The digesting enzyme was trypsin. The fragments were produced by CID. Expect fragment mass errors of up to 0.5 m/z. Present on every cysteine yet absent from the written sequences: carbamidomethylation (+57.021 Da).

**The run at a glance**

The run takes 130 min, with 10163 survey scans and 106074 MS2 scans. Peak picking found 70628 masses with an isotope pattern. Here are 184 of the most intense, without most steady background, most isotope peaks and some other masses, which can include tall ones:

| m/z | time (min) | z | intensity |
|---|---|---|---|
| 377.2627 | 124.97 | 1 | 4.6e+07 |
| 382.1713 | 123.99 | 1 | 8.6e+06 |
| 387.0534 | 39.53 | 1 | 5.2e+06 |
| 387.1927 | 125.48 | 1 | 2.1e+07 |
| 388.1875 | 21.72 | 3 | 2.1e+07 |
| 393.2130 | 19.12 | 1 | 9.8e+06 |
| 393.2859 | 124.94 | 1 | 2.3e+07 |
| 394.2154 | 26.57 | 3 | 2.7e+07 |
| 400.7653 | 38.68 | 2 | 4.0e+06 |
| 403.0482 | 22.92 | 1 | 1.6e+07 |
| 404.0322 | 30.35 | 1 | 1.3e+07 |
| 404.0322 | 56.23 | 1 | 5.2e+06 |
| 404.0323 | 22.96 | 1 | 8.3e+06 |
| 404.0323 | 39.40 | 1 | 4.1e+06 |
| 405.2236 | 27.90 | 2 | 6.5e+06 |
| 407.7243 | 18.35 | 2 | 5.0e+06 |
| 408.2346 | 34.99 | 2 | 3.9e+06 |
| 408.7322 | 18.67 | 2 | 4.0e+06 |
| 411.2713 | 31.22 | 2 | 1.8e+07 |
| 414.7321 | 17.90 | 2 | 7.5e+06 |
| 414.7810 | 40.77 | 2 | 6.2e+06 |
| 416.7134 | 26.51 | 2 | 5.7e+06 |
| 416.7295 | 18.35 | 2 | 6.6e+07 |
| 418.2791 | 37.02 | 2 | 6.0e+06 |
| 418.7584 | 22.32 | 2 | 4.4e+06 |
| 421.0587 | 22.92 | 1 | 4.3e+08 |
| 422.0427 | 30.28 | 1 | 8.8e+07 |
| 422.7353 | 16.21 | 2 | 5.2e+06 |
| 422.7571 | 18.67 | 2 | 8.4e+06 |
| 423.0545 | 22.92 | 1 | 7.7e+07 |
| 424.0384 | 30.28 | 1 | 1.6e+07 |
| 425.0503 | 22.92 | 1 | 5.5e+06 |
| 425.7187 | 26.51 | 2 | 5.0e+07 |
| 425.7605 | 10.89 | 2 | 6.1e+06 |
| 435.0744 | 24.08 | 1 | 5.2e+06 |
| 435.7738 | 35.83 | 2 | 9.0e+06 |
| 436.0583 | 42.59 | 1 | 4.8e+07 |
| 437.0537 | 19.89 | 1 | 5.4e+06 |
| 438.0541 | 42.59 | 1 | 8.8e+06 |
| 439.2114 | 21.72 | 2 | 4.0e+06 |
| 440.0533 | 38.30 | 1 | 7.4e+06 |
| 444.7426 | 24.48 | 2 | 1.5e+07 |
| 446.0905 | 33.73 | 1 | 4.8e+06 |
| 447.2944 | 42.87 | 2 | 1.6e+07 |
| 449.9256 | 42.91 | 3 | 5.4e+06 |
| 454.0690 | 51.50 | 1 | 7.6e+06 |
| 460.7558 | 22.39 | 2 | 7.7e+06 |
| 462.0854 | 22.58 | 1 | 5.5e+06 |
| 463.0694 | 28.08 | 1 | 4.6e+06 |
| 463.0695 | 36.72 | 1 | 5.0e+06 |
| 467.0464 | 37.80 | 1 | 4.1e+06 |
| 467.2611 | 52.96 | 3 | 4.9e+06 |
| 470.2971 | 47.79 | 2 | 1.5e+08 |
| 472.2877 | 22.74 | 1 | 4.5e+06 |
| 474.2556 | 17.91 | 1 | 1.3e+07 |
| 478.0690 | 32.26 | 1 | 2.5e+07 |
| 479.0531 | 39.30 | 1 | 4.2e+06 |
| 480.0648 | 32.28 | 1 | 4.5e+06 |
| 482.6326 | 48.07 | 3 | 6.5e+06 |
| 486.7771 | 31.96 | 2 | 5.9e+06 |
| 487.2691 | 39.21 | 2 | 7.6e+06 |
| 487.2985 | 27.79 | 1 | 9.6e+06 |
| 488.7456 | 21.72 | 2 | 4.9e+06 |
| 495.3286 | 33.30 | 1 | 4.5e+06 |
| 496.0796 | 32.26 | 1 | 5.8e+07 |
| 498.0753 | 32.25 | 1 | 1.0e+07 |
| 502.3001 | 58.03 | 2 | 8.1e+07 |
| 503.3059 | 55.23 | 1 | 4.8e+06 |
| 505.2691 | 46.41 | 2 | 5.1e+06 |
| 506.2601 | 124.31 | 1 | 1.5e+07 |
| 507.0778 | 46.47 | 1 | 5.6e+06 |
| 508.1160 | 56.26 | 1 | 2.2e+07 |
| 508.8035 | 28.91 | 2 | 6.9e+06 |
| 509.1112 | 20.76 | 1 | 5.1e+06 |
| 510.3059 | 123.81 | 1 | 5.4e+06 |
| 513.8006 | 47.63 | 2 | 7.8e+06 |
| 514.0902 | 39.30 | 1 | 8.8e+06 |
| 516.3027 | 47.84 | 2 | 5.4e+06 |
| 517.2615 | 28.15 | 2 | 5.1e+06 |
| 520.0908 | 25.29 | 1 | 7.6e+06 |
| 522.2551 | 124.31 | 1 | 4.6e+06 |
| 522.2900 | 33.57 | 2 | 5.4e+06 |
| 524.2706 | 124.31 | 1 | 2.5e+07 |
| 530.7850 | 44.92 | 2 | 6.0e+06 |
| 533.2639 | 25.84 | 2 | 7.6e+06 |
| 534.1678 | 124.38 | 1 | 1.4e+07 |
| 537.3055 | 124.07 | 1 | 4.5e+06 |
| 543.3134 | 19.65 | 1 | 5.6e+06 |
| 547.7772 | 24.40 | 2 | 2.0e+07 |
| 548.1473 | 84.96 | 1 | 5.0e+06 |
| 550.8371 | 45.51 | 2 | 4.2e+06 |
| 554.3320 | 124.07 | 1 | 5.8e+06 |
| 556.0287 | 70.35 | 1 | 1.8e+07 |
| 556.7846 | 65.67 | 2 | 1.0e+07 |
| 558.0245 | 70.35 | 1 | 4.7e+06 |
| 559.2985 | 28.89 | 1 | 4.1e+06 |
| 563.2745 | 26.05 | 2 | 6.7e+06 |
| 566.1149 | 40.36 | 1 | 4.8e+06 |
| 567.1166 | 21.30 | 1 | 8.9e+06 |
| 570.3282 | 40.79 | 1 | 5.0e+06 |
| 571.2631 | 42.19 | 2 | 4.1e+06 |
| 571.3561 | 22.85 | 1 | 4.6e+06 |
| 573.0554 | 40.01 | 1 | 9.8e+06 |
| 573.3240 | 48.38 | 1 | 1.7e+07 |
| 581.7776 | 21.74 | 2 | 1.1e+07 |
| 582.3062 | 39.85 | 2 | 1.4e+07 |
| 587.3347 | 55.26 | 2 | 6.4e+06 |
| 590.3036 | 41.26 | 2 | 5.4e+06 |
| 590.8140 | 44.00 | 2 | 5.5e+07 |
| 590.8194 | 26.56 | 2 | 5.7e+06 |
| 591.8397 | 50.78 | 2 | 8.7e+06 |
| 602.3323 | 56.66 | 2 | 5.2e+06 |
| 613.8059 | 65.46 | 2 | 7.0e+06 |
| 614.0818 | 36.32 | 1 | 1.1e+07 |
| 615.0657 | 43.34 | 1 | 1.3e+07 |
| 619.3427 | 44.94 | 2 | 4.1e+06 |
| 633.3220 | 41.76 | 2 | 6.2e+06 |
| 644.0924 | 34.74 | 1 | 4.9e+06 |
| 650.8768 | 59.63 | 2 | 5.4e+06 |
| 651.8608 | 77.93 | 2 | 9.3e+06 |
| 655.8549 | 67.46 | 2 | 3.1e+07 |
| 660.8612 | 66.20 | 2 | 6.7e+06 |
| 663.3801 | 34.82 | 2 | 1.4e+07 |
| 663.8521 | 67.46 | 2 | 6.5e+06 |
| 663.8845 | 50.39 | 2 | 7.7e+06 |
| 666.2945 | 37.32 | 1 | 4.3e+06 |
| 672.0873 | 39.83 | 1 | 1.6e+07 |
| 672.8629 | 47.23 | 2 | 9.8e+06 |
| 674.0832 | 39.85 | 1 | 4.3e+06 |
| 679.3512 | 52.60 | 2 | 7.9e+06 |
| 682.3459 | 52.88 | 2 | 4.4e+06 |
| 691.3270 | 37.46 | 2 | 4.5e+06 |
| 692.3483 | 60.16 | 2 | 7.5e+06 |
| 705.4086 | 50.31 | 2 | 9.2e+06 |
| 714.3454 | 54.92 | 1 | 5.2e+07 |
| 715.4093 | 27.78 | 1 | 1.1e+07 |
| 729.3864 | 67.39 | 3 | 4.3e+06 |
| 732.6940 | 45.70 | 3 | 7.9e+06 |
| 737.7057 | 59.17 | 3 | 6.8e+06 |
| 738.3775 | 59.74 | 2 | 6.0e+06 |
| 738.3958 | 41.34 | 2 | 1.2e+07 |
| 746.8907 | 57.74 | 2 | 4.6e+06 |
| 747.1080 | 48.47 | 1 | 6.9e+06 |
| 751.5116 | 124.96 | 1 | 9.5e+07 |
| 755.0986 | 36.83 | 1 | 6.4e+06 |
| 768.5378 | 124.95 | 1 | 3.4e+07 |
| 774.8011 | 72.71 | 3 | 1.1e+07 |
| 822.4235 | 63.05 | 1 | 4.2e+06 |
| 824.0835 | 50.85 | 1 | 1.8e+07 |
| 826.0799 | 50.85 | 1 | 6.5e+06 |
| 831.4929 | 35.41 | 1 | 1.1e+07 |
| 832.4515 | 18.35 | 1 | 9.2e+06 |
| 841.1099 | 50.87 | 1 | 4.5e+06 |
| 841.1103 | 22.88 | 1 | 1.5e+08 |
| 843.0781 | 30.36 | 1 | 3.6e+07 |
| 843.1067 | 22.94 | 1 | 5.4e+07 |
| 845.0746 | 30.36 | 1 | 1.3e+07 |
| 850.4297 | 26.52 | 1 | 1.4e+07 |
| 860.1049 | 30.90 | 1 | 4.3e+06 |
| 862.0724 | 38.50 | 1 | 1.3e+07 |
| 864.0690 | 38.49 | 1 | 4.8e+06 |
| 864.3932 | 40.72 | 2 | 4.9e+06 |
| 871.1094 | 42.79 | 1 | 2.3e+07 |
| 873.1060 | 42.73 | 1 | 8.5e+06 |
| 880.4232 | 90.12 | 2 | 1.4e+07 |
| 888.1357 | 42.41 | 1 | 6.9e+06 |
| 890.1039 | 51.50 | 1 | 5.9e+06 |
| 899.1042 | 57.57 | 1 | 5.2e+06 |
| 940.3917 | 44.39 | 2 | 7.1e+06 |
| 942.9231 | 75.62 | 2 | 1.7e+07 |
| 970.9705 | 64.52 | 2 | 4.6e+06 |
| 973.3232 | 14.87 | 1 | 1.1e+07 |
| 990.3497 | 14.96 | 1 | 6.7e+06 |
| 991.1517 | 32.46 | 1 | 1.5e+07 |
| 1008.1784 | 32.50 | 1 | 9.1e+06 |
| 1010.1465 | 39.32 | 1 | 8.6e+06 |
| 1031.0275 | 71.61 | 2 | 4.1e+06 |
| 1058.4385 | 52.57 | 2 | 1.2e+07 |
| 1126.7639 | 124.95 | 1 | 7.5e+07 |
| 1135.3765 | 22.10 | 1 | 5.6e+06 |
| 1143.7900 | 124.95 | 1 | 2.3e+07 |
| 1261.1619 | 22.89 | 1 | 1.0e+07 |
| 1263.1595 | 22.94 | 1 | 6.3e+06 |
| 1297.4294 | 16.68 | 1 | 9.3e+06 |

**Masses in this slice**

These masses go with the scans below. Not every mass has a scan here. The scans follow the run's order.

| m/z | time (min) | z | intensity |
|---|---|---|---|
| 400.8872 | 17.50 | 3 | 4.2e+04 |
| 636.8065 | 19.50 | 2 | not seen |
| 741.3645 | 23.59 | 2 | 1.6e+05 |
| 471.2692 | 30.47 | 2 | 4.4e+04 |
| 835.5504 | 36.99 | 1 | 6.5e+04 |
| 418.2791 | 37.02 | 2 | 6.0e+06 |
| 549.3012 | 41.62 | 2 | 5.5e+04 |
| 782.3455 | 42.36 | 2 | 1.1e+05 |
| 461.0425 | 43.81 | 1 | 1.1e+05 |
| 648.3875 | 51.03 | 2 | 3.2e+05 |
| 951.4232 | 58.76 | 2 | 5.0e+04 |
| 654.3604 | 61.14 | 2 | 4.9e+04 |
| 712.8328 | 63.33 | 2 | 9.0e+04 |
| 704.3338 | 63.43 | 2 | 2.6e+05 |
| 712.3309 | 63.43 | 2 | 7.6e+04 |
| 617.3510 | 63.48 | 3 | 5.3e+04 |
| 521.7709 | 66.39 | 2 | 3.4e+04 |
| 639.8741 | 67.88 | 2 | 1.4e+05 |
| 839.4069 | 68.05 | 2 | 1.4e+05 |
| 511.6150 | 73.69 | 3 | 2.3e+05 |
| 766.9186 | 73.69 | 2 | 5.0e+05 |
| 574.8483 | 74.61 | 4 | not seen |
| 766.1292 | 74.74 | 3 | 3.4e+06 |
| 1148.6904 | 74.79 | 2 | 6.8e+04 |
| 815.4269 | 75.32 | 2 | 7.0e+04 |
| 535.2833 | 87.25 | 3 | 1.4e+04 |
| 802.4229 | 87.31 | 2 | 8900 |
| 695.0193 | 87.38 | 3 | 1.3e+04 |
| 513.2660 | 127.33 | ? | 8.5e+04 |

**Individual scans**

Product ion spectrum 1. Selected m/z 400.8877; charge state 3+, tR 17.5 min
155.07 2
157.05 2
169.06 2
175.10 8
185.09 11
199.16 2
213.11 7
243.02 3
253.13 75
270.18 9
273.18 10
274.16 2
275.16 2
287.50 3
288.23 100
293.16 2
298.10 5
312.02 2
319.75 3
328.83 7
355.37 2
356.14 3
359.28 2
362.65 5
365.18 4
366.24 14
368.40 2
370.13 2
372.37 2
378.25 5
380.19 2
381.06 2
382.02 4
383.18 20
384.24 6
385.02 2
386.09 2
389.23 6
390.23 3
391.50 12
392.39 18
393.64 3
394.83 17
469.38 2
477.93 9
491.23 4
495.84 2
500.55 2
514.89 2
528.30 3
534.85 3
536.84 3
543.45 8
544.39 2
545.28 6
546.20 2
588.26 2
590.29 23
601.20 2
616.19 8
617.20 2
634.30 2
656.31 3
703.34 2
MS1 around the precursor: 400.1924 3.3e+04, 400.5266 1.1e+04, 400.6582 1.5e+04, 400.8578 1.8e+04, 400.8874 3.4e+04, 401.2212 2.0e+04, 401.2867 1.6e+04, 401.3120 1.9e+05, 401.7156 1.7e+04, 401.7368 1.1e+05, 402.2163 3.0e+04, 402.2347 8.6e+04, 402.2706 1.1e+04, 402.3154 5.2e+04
Top candidate: no reliable match

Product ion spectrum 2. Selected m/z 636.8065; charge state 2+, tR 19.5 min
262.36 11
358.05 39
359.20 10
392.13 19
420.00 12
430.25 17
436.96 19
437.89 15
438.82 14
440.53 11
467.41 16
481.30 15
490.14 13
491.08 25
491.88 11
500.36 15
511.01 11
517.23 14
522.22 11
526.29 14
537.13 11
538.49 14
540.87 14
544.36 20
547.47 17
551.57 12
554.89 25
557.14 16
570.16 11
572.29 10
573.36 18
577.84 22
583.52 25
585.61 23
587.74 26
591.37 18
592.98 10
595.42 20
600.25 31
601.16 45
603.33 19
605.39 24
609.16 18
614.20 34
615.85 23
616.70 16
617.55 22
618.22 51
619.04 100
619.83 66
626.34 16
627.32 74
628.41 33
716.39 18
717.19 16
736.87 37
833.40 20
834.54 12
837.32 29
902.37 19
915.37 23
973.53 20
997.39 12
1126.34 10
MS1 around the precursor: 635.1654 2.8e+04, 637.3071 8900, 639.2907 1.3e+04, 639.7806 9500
Top candidate: AVEAGEESAAGPGK
ID confidence: very high, 99%
Annotated peaks:
358.05 y_4
359.20 y_4 isotope
500.36 y_6
557.14 b_6
601.16 y_13(2+)
627.32 precursor-18(2+)
716.39 y_8
902.37 y_10
915.37 b_10
973.53 y_11
1126.34 b_13

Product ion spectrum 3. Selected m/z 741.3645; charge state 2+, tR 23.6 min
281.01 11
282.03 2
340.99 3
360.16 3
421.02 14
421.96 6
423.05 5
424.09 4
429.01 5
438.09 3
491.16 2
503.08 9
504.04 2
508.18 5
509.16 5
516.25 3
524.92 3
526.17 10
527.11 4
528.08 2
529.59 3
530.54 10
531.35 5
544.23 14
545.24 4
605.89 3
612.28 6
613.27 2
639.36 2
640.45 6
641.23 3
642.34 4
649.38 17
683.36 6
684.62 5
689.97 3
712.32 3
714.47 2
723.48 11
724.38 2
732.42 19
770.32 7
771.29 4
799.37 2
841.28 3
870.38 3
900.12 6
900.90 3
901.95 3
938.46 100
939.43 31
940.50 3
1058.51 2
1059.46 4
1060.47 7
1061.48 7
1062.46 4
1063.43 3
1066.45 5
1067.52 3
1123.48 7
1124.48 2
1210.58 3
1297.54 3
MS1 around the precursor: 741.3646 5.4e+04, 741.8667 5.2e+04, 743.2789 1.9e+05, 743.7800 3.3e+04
Top candidate: IASSGQPASASTGGYK
ID confidence: very high, 99%
Annotated peaks:
421.02 y_9(2+)
508.18 y_5-17
516.25 a_6
526.17 b_6-18
544.23 b_6
545.24 b_6 isotope
605.89 y_13(2+)
612.28 y_6
649.38 y_14(2+)
683.36 y_7
712.32 b_8
732.42 precursor-18(2+)
770.32 y_8
771.29 y_8 isotope
799.37 b_9
841.28 y_9
870.38 b_10
938.46 y_10
939.43 y_10 isotope
1058.51 b_12
1066.45 y_11
1067.52 y_11 isotope
1123.48 y_12
1124.48 y_12 isotope
1210.58 y_13
1297.54 y_14

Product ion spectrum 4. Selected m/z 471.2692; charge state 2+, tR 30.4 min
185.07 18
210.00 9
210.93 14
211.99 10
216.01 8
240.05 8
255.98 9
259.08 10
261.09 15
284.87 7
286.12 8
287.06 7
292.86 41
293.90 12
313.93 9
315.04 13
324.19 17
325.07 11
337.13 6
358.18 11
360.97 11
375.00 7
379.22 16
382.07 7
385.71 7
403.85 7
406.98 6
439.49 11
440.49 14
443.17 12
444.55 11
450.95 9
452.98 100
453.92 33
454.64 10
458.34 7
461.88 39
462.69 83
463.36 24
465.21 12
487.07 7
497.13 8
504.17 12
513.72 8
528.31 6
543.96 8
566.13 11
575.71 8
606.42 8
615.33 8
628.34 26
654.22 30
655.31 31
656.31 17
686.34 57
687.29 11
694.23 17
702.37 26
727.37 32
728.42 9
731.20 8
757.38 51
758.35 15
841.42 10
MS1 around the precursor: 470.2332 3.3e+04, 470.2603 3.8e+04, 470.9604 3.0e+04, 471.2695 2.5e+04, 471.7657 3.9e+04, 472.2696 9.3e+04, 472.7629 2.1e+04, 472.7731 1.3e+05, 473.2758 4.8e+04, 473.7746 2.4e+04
Top candidate: unknown

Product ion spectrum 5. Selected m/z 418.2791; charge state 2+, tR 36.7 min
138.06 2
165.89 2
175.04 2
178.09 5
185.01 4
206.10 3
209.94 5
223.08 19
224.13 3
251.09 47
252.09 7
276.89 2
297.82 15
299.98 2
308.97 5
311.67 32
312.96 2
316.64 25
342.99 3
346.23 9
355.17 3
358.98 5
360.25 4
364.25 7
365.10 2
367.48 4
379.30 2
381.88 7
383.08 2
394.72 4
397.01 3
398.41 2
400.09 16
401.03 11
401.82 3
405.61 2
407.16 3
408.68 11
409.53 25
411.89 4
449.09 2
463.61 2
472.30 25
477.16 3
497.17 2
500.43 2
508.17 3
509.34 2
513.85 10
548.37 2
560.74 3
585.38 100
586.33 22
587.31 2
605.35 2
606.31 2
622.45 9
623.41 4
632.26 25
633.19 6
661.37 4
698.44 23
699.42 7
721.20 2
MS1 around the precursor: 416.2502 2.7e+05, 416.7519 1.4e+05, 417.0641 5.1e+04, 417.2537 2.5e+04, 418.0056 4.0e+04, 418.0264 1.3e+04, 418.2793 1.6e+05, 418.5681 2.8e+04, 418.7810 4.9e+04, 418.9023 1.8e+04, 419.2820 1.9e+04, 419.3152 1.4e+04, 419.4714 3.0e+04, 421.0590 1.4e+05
Top candidate: HLLLAIR
ID confidence: high, 85%
Alternative assignments: another sequence or form (very low, 15%)
Annotated peaks:
175.04 y_1
223.08 a_2
251.09 b_2
346.23 b_3-18
364.25 b_3
365.10 b_3 isotope
409.53 precursor-18(2+)
472.30 y_4
548.37 b_5
585.38 y_5
586.33 y_5 isotope
661.37 b_6
698.44 y_6
699.42 y_6 isotope

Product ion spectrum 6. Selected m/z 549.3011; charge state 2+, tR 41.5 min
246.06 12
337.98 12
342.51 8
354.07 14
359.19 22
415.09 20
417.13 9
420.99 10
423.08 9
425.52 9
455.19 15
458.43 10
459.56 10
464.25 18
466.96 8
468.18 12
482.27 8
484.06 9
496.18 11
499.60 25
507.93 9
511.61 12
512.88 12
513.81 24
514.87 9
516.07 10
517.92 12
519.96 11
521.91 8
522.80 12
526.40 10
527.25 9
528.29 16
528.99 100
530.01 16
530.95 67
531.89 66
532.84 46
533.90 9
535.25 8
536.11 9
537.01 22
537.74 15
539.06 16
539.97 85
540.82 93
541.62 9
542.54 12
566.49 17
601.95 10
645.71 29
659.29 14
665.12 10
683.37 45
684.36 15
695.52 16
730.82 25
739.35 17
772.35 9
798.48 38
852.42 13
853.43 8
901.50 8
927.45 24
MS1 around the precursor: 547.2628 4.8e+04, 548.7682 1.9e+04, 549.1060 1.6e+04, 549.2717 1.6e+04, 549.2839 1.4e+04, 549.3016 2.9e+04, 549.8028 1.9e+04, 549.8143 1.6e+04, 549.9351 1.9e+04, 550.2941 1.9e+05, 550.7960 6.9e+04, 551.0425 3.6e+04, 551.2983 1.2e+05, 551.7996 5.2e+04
Top candidate: GLEDPQVLAR
ID confidence: very high, 98%
Annotated peaks:
246.06 y_2
359.19 y_3
415.09 b_4
464.25 y_8(2+)
539.97 precursor-18(2+)
683.37 y_6
684.36 y_6 isotope
739.35 b_7
798.48 y_7
852.42 b_8
853.43 b_8 isotope
927.45 y_8

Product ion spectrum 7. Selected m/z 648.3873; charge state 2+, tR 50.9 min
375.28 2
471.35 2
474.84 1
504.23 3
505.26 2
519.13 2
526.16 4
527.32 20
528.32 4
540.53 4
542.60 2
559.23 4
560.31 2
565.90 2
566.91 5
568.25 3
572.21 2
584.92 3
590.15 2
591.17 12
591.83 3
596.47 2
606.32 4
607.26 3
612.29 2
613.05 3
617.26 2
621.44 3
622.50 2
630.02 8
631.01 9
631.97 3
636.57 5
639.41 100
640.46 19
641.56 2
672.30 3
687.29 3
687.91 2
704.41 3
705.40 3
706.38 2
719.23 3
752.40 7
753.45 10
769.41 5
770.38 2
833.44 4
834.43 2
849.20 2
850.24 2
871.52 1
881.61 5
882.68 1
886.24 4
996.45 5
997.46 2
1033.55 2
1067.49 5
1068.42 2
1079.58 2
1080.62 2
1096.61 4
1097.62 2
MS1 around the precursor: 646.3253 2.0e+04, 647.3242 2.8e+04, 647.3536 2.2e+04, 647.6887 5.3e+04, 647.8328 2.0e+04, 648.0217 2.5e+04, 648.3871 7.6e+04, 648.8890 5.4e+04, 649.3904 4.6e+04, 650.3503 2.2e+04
Top candidate: QASQQLLPLAVK
ID confidence: very high, 99%
Annotated peaks:
526.16 b_5-17
527.32 y_5
528.32 y_5 isotope
639.41 precursor-18(2+)
640.46 y_6
641.56 y_6 isotope
752.40 b_7-17
753.45 y_7
769.41 b_7
770.38 b_7 isotope
881.61 y_8
882.68 y_8 isotope
1079.58 y_10-17
1080.62 y_10-17 isotope
1096.61 y_10
1097.62 y_10 isotope

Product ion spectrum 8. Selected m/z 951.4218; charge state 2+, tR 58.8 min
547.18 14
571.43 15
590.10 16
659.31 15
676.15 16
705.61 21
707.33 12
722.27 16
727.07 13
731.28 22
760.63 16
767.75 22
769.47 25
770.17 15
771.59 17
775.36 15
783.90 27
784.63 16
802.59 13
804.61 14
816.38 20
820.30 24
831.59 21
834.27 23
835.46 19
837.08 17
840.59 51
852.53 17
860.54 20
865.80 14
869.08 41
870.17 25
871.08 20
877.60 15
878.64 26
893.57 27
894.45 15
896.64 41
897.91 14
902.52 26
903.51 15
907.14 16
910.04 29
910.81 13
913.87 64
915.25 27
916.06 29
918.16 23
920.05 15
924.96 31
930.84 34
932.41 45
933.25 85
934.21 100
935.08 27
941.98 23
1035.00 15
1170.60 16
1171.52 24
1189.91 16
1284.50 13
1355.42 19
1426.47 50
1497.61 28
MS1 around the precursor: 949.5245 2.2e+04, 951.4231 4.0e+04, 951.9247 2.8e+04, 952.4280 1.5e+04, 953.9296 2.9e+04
Top candidate: QDYFSDDGKEVAAASLEG
ID confidence: high, 90%
Annotated peaks:
547.18 y_6
913.87 b_17(2+)
1284.50 b_11
1355.42 b_12
1426.47 b_13
1497.61 b_14

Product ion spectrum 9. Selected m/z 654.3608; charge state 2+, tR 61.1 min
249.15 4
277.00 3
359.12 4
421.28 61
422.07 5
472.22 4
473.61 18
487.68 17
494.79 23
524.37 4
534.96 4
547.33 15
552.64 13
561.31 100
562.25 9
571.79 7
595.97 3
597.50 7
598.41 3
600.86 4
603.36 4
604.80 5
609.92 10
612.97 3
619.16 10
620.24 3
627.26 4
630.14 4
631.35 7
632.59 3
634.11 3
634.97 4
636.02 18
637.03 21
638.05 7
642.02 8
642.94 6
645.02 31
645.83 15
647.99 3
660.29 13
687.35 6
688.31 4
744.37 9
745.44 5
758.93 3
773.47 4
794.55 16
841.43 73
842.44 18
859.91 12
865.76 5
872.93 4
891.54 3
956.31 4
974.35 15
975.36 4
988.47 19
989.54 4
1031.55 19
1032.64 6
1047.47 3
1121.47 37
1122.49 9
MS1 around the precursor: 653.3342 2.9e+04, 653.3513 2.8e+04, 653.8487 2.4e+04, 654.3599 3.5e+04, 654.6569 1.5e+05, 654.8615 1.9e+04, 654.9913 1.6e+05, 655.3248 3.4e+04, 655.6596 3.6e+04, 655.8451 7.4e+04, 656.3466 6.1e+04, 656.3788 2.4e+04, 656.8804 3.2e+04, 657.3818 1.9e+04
Top candidate: LYSGNLGMIALR
ID confidence: very high, 98%
Annotated peaks:
249.15 a_2
277.00 b_2
359.12 y_3
421.28 b_4
472.22 y_4
603.36 y_5
631.35 b_6-17
645.02 precursor-18(2+)
660.29 y_6
687.35 b_7-18
773.47 y_7
1031.55 y_10
1032.64 y_10 isotope

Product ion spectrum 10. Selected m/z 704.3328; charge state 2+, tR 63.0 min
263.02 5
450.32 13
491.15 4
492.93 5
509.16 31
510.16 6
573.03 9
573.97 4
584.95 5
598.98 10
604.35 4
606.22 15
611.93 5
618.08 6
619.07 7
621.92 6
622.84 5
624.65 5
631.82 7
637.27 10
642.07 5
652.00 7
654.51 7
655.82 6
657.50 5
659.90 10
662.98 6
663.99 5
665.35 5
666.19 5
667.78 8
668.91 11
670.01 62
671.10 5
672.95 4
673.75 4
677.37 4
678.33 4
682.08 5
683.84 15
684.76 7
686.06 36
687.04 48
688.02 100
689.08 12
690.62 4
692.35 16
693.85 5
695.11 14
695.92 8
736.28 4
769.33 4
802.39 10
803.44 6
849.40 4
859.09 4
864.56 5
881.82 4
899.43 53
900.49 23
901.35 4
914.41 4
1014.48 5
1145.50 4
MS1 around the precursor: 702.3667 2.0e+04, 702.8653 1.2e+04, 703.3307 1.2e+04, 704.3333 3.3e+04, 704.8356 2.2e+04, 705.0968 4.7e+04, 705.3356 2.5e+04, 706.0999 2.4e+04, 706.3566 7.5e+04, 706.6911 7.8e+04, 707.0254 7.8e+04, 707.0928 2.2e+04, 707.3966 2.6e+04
Top candidate: FDMDPPVGPFGTK
ID confidence: very high, 99%
Annotated peaks:
263.02 b_2
450.32 y_9(2+)
491.15 b_4-18
509.16 b_4
510.16 b_4 isotope
606.22 b_5 or y_6
695.11 precursor-18(2+)
802.39 y_8
803.44 y_8 isotope
899.43 y_9
900.49 y_9 isotope
1014.48 y_10
1145.50 y_11

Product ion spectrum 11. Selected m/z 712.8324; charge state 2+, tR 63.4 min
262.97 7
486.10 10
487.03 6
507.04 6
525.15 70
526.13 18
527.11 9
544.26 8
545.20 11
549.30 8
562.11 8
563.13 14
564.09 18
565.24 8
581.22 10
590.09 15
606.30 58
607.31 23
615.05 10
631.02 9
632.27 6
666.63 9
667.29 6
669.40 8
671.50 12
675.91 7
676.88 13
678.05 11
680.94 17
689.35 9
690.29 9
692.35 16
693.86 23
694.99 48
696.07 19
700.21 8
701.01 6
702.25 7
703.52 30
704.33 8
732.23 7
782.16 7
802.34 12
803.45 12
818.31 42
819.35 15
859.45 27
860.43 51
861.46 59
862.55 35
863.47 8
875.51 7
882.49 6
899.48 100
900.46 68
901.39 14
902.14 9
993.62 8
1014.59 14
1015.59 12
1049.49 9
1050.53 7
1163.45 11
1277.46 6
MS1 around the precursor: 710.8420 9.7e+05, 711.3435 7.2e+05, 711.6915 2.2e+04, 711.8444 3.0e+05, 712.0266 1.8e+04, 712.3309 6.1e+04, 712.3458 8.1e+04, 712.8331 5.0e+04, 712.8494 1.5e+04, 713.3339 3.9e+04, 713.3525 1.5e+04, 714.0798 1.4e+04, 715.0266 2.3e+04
Top candidate: FDM(ox)DPPVGPFGTK picked at isotope +1
ID confidence: very high, 99%
Annotated peaks:
262.97 b_2
507.04 b_4-18
525.15 b_4
526.13 b_4 isotope
549.30 y_5
581.22 y_11(2+)
606.30 y_6
607.31 y_6 isotope
702.25 b_6-17
703.52 precursor-18(2+)
802.34 y_8
818.31 b_7
819.35 b_7 isotope
875.51 b_8
882.49 y_9-17
899.48 y_9
900.46 y_9 isotope
1014.59 y_10
1277.46 b_12

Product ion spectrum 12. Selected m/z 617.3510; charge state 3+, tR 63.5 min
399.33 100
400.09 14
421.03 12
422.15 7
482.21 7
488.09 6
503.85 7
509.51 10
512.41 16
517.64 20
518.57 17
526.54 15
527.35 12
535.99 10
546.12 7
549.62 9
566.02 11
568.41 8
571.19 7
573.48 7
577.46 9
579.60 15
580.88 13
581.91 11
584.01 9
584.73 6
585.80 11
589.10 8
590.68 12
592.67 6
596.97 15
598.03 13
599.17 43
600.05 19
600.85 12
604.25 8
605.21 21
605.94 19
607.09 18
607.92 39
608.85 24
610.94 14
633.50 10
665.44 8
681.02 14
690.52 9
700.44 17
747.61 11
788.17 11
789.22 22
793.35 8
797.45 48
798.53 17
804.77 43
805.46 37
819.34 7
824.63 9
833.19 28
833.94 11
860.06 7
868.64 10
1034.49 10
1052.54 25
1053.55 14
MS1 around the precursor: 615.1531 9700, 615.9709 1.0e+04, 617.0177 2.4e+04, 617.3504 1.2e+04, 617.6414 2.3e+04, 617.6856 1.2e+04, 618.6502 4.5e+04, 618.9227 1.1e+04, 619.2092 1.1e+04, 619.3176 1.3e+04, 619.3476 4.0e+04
Top candidate: LASFQHAPSIPPFIVPK picked at isotope +1
ID confidence: very low, 35%
Alternative assignments: another sequence or form (moderate, 65%)
Annotated peaks:
399.33 y_7(2+)
700.44 y_6
797.45 y_7
798.53 y_7 isotope
833.19 y_15(2+)
868.64 y_16(2+)
1052.54 b_10
1053.55 b_10 isotope

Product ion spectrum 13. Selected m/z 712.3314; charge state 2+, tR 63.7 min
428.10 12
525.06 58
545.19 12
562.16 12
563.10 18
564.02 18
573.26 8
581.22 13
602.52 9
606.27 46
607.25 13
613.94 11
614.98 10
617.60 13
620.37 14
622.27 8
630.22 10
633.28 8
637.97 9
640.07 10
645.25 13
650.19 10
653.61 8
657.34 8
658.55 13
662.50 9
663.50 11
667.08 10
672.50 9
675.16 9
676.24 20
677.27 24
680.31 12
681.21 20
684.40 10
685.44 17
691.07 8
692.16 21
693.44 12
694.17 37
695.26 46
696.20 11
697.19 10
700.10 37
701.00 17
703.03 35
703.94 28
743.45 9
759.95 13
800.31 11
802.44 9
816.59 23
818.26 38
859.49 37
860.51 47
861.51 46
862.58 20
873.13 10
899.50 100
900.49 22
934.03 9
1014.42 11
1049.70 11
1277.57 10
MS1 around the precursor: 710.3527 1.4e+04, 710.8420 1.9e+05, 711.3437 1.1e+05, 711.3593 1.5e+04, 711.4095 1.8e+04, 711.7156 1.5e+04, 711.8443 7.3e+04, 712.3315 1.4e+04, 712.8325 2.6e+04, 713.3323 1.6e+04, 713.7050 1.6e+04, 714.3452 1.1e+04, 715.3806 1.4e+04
Against scan 10, the neutral mass is about 16.00 Da heavier. Recurring here: scan 10's y_8, y_9 and y_10. Shifted by that mass: that scan's b_4 to 525.06.
Top candidate: FDM(ox)DPPVGPFGTK
ID confidence: very high, 99%
Annotated peaks:
525.06 b_4
581.22 y_11(2+)
606.27 y_6
607.25 y_6 isotope
622.27 b_5
703.03 precursor-18(2+)
800.31 b_7-18
802.44 y_8
818.26 b_7
899.50 y_9
900.49 y_9 isotope
1014.42 y_10
1277.57 b_12

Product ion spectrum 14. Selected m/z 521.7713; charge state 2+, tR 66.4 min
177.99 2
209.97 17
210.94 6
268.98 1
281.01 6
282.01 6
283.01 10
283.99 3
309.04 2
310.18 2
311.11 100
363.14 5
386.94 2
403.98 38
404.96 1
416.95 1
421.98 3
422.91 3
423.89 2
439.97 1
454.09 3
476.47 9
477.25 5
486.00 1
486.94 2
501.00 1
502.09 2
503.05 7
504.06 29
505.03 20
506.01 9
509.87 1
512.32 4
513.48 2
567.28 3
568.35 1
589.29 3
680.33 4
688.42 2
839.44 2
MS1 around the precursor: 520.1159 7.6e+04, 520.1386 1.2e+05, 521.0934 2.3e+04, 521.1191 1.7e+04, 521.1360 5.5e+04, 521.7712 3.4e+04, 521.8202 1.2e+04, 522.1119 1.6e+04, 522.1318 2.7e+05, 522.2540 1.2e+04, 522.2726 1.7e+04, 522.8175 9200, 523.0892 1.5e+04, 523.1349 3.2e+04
Top candidate: (pyro)-QDGAVLLGMR
ID confidence: high, 90%
Annotated peaks:
209.97 b_2-17
363.14 y_3
454.09 b_5
567.28 b_6
568.35 b_6 isotope
589.29 y_5
680.33 b_7

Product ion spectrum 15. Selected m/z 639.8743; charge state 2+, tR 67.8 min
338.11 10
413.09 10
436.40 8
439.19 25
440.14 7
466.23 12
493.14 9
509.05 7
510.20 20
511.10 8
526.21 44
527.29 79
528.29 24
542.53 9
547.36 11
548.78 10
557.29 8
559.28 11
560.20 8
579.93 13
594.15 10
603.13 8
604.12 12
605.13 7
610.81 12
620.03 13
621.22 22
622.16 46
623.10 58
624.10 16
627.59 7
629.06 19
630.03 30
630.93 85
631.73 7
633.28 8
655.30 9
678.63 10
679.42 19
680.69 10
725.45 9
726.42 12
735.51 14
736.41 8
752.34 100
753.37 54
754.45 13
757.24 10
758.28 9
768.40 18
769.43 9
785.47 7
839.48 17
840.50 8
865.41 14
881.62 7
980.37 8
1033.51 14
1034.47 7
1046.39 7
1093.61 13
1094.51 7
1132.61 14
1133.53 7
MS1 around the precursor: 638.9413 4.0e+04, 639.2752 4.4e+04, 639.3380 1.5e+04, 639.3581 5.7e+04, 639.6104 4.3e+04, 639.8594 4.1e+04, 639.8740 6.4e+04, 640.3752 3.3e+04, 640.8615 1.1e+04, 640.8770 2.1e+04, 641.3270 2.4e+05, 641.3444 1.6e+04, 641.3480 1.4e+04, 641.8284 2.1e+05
Against scan 7, the neutral mass is about 17.03 Da lighter. Shared peaks include that scan's y_5 and y_8. Shifted by that mass: that scan's b_7 to 752.34.
Top candidate: (pyro)-QASQQLLPLAVK
ID confidence: very high, 98%
Annotated peaks:
509.05 b_5-17
526.21 b_5
527.29 y_5
528.29 y_5 isotope
548.78 y_10(2+)
621.22 b_6-18
630.93 precursor-18(2+)
752.34 b_7
881.62 y_8
1033.51 b_10
1034.47 b_10 isotope
1132.61 b_11
1133.53 b_11 isotope

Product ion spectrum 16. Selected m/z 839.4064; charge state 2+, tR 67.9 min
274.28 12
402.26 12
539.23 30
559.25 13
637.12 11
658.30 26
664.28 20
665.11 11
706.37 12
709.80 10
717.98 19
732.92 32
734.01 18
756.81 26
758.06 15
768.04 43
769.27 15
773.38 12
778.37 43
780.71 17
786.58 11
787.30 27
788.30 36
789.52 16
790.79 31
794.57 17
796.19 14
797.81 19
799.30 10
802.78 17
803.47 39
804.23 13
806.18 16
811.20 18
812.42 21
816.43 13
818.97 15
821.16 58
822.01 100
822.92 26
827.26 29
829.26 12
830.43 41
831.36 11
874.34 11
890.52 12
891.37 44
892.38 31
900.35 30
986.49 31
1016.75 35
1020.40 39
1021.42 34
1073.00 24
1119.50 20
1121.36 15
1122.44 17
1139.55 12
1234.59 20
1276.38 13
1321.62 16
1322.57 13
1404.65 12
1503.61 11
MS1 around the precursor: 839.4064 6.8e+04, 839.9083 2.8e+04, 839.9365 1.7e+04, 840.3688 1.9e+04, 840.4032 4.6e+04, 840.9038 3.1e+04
Top candidate: DGALSDVELNDFQVR
ID confidence: very high, 99%
Annotated peaks:
402.26 y_3
559.25 b_6
658.30 b_7
664.28 y_5
665.11 y_5 isotope
717.98 y_12(2+)
778.37 y_6
787.30 b_8
830.43 precursor-18(2+)
874.34 y_7-17
891.37 y_7
892.38 y_7 isotope
900.35 b_9
1020.40 y_8
1119.50 y_9
1234.59 y_10
1276.38 b_12
1321.62 y_11
1322.57 y_11 isotope
1404.65 b_13
1503.61 b_14

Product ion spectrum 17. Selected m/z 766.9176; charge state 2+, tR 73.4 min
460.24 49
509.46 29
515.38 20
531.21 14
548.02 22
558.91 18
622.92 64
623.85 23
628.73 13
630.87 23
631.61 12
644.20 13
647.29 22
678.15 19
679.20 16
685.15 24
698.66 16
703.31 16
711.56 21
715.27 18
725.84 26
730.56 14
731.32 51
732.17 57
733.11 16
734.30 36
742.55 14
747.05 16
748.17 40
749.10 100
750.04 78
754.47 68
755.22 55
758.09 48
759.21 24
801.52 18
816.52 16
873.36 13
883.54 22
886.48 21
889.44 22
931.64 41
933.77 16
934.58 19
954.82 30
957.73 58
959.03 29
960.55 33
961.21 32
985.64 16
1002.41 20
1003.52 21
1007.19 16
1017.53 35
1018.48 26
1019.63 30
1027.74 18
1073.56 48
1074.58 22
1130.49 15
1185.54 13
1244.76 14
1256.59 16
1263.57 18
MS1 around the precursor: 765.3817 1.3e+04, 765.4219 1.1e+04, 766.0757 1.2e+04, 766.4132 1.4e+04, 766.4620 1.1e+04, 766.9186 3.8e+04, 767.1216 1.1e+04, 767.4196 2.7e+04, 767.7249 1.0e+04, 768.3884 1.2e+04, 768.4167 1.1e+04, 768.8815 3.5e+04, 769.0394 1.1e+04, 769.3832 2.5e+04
Top candidate: YLAAEVLELAGNAAK
ID confidence: very high, 99%
Annotated peaks:
460.24 y_5
531.21 y_6
644.20 y_7
647.29 b_6
758.09 precursor-18(2+)
886.48 y_9
889.44 b_8
985.64 y_10
1002.41 b_9
1073.56 b_10
1074.58 b_10 isotope
1130.49 b_11
1185.54 y_12
1244.76 b_12
1256.59 y_13

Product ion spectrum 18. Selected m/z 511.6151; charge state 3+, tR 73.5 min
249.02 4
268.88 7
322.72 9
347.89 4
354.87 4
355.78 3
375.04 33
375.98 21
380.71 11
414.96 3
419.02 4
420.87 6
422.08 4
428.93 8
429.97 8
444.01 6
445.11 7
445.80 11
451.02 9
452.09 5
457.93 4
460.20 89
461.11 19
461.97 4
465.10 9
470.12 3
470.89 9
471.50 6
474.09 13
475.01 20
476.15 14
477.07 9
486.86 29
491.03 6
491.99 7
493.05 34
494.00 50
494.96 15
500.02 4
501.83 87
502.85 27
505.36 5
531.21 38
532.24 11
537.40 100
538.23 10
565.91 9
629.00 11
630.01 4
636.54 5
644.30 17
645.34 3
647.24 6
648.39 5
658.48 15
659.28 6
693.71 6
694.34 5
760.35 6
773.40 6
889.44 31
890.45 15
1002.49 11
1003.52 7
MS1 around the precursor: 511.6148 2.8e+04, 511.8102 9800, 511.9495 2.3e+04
Same neutral mass as scan 17, at another charge and at about the same time. The peaks in common include that scan's b_6, b_8, b_9, y_5, y_6 and y_7.
Top candidate: YLAAEVLELAGNAAK
ID confidence: very high, 99%
Annotated peaks:
249.02 a_2
322.72 y_7(2+)
380.71 b_7(2+)
460.20 y_5
461.11 y_5 isotope
493.05 y_10(2+) or b_9-18(2+)
501.83 b_9(2+)
531.21 y_6
532.24 y_6 isotope
537.40 b_10(2+)
565.91 b_11(2+)
629.00 y_13(2+)
644.30 y_7
645.34 y_7 isotope
647.24 b_6
658.48 b_13(2+)
760.35 b_7
773.40 y_8
889.44 b_8
890.45 b_8 isotope
1002.49 b_9
1003.52 b_9 isotope

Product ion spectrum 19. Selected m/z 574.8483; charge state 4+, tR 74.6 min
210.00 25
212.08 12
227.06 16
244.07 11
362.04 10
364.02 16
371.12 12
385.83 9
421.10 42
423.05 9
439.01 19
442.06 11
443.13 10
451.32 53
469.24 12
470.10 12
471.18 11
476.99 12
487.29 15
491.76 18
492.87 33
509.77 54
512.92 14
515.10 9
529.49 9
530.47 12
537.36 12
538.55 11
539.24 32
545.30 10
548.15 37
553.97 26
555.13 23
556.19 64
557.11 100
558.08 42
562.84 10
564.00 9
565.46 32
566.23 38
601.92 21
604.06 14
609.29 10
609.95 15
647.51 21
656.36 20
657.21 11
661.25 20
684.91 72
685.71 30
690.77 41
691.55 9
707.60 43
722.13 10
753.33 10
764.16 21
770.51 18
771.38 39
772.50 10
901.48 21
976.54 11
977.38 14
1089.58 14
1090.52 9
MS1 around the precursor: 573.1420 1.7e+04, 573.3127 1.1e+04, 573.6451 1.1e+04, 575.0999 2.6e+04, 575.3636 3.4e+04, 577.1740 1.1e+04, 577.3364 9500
Top candidate: LLAGVTIAHGGVIPNINSVLLPK
ID confidence: high, 90%
Annotated peaks:
227.06 b_2 or y_2-17
244.07 y_2
385.83 y_7(2+)
439.01 b_9(2+)
537.36 b_6-18
545.30 b_12(2+)
548.15 y_10(2+)
601.92 b_13(2+)
656.36 y_6
657.21 y_6 isotope
690.77 y_21(3+)
707.60 b_15(2+)
764.16 b_16(2+)
770.51 y_7
1089.58 b_12
1090.52 b_12 isotope

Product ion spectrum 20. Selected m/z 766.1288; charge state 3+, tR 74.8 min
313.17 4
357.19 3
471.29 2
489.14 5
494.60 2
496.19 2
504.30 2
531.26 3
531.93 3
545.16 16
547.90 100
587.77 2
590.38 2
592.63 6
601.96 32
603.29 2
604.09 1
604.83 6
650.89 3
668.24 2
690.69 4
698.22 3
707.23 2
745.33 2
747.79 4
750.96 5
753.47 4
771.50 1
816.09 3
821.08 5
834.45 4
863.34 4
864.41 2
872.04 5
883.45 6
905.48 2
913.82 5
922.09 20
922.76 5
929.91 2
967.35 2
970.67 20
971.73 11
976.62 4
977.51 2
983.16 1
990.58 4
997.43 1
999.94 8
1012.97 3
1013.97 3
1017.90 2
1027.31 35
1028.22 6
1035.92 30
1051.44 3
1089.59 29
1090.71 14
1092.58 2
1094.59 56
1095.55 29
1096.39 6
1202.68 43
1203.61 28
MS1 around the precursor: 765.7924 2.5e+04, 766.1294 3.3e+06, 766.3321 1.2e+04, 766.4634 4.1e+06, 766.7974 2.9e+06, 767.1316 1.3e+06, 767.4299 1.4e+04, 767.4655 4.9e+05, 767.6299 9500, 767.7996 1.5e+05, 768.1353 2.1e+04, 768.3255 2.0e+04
The same neutral mass as scan 19, at another charge and at about the same time. Recurring here: scan 19's b_12, b_12(2+), b_13(2+) and y_10(2+).
Top candidate: LLAGVTIAHGGVIPNINSVLLPK
ID confidence: very high, 99%
Annotated peaks:
357.19 y_3
545.16 b_12(2+)
547.90 y_10(2+)
601.96 b_13(2+)
668.24 b_7
753.47 y_7-17
821.08 b_17(2+)
883.45 y_8
922.09 y_18(2+)
970.67 b_20(2+)
990.58 b_11
999.94 y_20(2+)
1027.31 b_21(2+)
1035.92 y_21(2+)
1089.59 b_12
1090.71 b_12 isotope
1094.59 y_10
1095.55 y_10 isotope
1202.68 b_13
1203.61 b_13 isotope

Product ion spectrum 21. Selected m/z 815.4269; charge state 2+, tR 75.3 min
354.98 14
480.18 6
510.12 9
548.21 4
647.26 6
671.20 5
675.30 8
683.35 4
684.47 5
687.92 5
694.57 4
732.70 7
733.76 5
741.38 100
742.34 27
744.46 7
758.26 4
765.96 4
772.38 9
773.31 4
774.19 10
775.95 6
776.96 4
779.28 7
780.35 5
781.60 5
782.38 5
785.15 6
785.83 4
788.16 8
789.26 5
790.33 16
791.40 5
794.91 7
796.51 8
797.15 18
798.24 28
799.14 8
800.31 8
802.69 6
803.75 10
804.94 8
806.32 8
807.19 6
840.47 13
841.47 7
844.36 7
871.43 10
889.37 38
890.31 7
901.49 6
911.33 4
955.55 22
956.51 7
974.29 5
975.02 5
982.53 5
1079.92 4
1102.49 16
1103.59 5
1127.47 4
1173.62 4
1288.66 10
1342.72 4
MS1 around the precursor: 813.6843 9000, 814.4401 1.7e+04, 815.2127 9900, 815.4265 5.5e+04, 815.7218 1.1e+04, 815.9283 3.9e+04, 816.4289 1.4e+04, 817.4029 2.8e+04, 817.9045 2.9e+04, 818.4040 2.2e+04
Top candidate: ELVDAFDVPDQIIR
ID confidence: very high, 99%
Annotated peaks:
510.12 b_5-18
647.26 a_6
675.30 b_6
741.38 y_6
742.34 y_6 isotope
772.38 b_7-18
773.31 b_7-18 isotope
790.33 b_7
791.40 b_7 isotope
840.47 y_7
841.47 y_7 isotope
871.43 b_8-18
889.37 b_8
890.31 b_8 isotope
955.55 y_8
956.51 y_8 isotope
1102.49 y_9
1103.59 y_9 isotope
1173.62 y_10
1288.66 y_11
1342.72 b_12

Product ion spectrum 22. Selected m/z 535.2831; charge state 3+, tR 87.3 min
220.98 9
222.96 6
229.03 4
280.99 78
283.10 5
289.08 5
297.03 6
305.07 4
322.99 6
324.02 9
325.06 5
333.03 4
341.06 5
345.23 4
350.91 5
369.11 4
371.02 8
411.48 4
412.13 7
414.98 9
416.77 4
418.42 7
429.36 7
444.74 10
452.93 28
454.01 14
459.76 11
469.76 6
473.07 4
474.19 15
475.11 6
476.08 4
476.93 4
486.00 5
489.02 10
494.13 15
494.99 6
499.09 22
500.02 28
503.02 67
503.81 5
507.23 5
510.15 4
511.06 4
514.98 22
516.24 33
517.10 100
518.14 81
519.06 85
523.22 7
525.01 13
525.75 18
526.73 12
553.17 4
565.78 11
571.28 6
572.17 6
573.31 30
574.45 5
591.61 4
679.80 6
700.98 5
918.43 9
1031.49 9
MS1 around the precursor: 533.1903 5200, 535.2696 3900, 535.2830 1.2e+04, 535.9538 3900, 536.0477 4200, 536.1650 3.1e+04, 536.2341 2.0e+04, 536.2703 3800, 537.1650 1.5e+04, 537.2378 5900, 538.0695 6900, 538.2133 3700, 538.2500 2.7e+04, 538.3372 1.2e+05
Top candidate: GTVEALESMLVEVAR
ID confidence: high, 90%
Annotated peaks:
345.23 y_3
369.11 b_4-18
452.93 y_8(2+)
459.76 b_9(2+)
474.19 y_4
475.11 y_4 isotope
516.24 b_10(2+)
517.10 y_9(2+)
565.78 b_11(2+)
571.28 b_6
573.31 y_5
574.45 y_5 isotope
679.80 b_13(2+)
918.43 b_9
1031.49 b_10

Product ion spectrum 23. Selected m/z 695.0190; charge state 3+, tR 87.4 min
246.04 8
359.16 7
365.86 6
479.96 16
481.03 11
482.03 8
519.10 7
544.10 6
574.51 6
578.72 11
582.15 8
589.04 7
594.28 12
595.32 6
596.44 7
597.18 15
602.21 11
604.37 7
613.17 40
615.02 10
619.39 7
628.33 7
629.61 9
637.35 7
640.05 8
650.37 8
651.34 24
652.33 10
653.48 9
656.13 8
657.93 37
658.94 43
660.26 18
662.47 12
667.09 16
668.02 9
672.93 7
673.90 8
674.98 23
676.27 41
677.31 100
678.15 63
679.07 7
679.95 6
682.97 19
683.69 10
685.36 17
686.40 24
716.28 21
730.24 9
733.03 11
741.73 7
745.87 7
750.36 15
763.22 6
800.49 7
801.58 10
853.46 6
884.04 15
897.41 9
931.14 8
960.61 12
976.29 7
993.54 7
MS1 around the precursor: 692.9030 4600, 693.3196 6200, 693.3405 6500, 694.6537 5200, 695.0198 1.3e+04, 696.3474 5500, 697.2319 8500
Top candidate: NMIIM(ox)PEMIGSVVGIYNGK picked at isotope +1
ID confidence: low, 55%
Alternative assignments: NMIIMPEM(ox)IGSVVGIYNGK picked at isotope +1 (very low, 30%); another sequence or form (very low, 15%)
Annotated peaks, taking the likeliest candidate:
246.04 b_2
359.16 b_3
594.28 y_5
595.32 y_5 isotope
602.21 b_5-17
651.34 y_6
652.33 y_6 isotope
657.93 b_12-18(2+)
667.09 b_12(2+)
674.98 y_13-18(2+)
683.69 y_13(2+)
716.28 b_6
750.36 y_7
801.58 b_15(2+)
853.46 y_16-18(2+)
976.29 b_8
993.54 y_10

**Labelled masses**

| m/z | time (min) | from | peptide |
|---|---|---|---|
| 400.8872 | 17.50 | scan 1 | unassigned |
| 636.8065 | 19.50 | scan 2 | AVEAGEESAAGPGK |
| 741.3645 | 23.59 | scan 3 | IASSGQPASASTGGYK |
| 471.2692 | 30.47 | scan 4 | unassigned |
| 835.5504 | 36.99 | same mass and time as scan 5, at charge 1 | HLLLAIR |
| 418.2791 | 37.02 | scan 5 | HLLLAIR |
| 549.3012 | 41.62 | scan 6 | GLEDPQVLAR |
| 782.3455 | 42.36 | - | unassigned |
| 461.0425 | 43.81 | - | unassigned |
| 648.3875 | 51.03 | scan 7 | QASQQLLPLAVK |
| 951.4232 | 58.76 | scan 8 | QDYFSDDGKEVAAASLEG |
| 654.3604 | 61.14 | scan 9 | LYSGNLGMIALR |
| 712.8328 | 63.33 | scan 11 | FDM(ox)DPPVGPFGTK picked at isotope +1 |
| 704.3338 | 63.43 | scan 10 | FDMDPPVGPFGTK |
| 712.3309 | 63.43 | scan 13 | FDM(ox)DPPVGPFGTK |
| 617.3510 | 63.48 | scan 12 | LASFQHAPSIPPFIVPK picked at isotope +1 (only a guess) |
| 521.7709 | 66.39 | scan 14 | (pyro)-QDGAVLLGMR |
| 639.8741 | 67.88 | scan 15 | (pyro)-QASQQLLPLAVK |
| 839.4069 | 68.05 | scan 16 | DGALSDVELNDFQVR |
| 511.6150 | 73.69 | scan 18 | YLAAEVLELAGNAAK |
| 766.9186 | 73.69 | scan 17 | YLAAEVLELAGNAAK |
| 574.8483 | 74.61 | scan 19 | LLAGVTIAHGGVIPNINSVLLPK |
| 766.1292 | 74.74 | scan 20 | LLAGVTIAHGGVIPNINSVLLPK |
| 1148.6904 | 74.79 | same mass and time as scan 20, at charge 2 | LLAGVTIAHGGVIPNINSVLLPK |
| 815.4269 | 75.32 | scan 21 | ELVDAFDVPDQIIR |
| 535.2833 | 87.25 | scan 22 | GTVEALESMLVEVAR |
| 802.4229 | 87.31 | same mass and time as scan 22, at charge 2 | GTVEALESMLVEVAR |
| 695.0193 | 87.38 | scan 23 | NMIIM(ox)PEMIGSVVGIYNGK picked at isotope +1 (site uncertain) |
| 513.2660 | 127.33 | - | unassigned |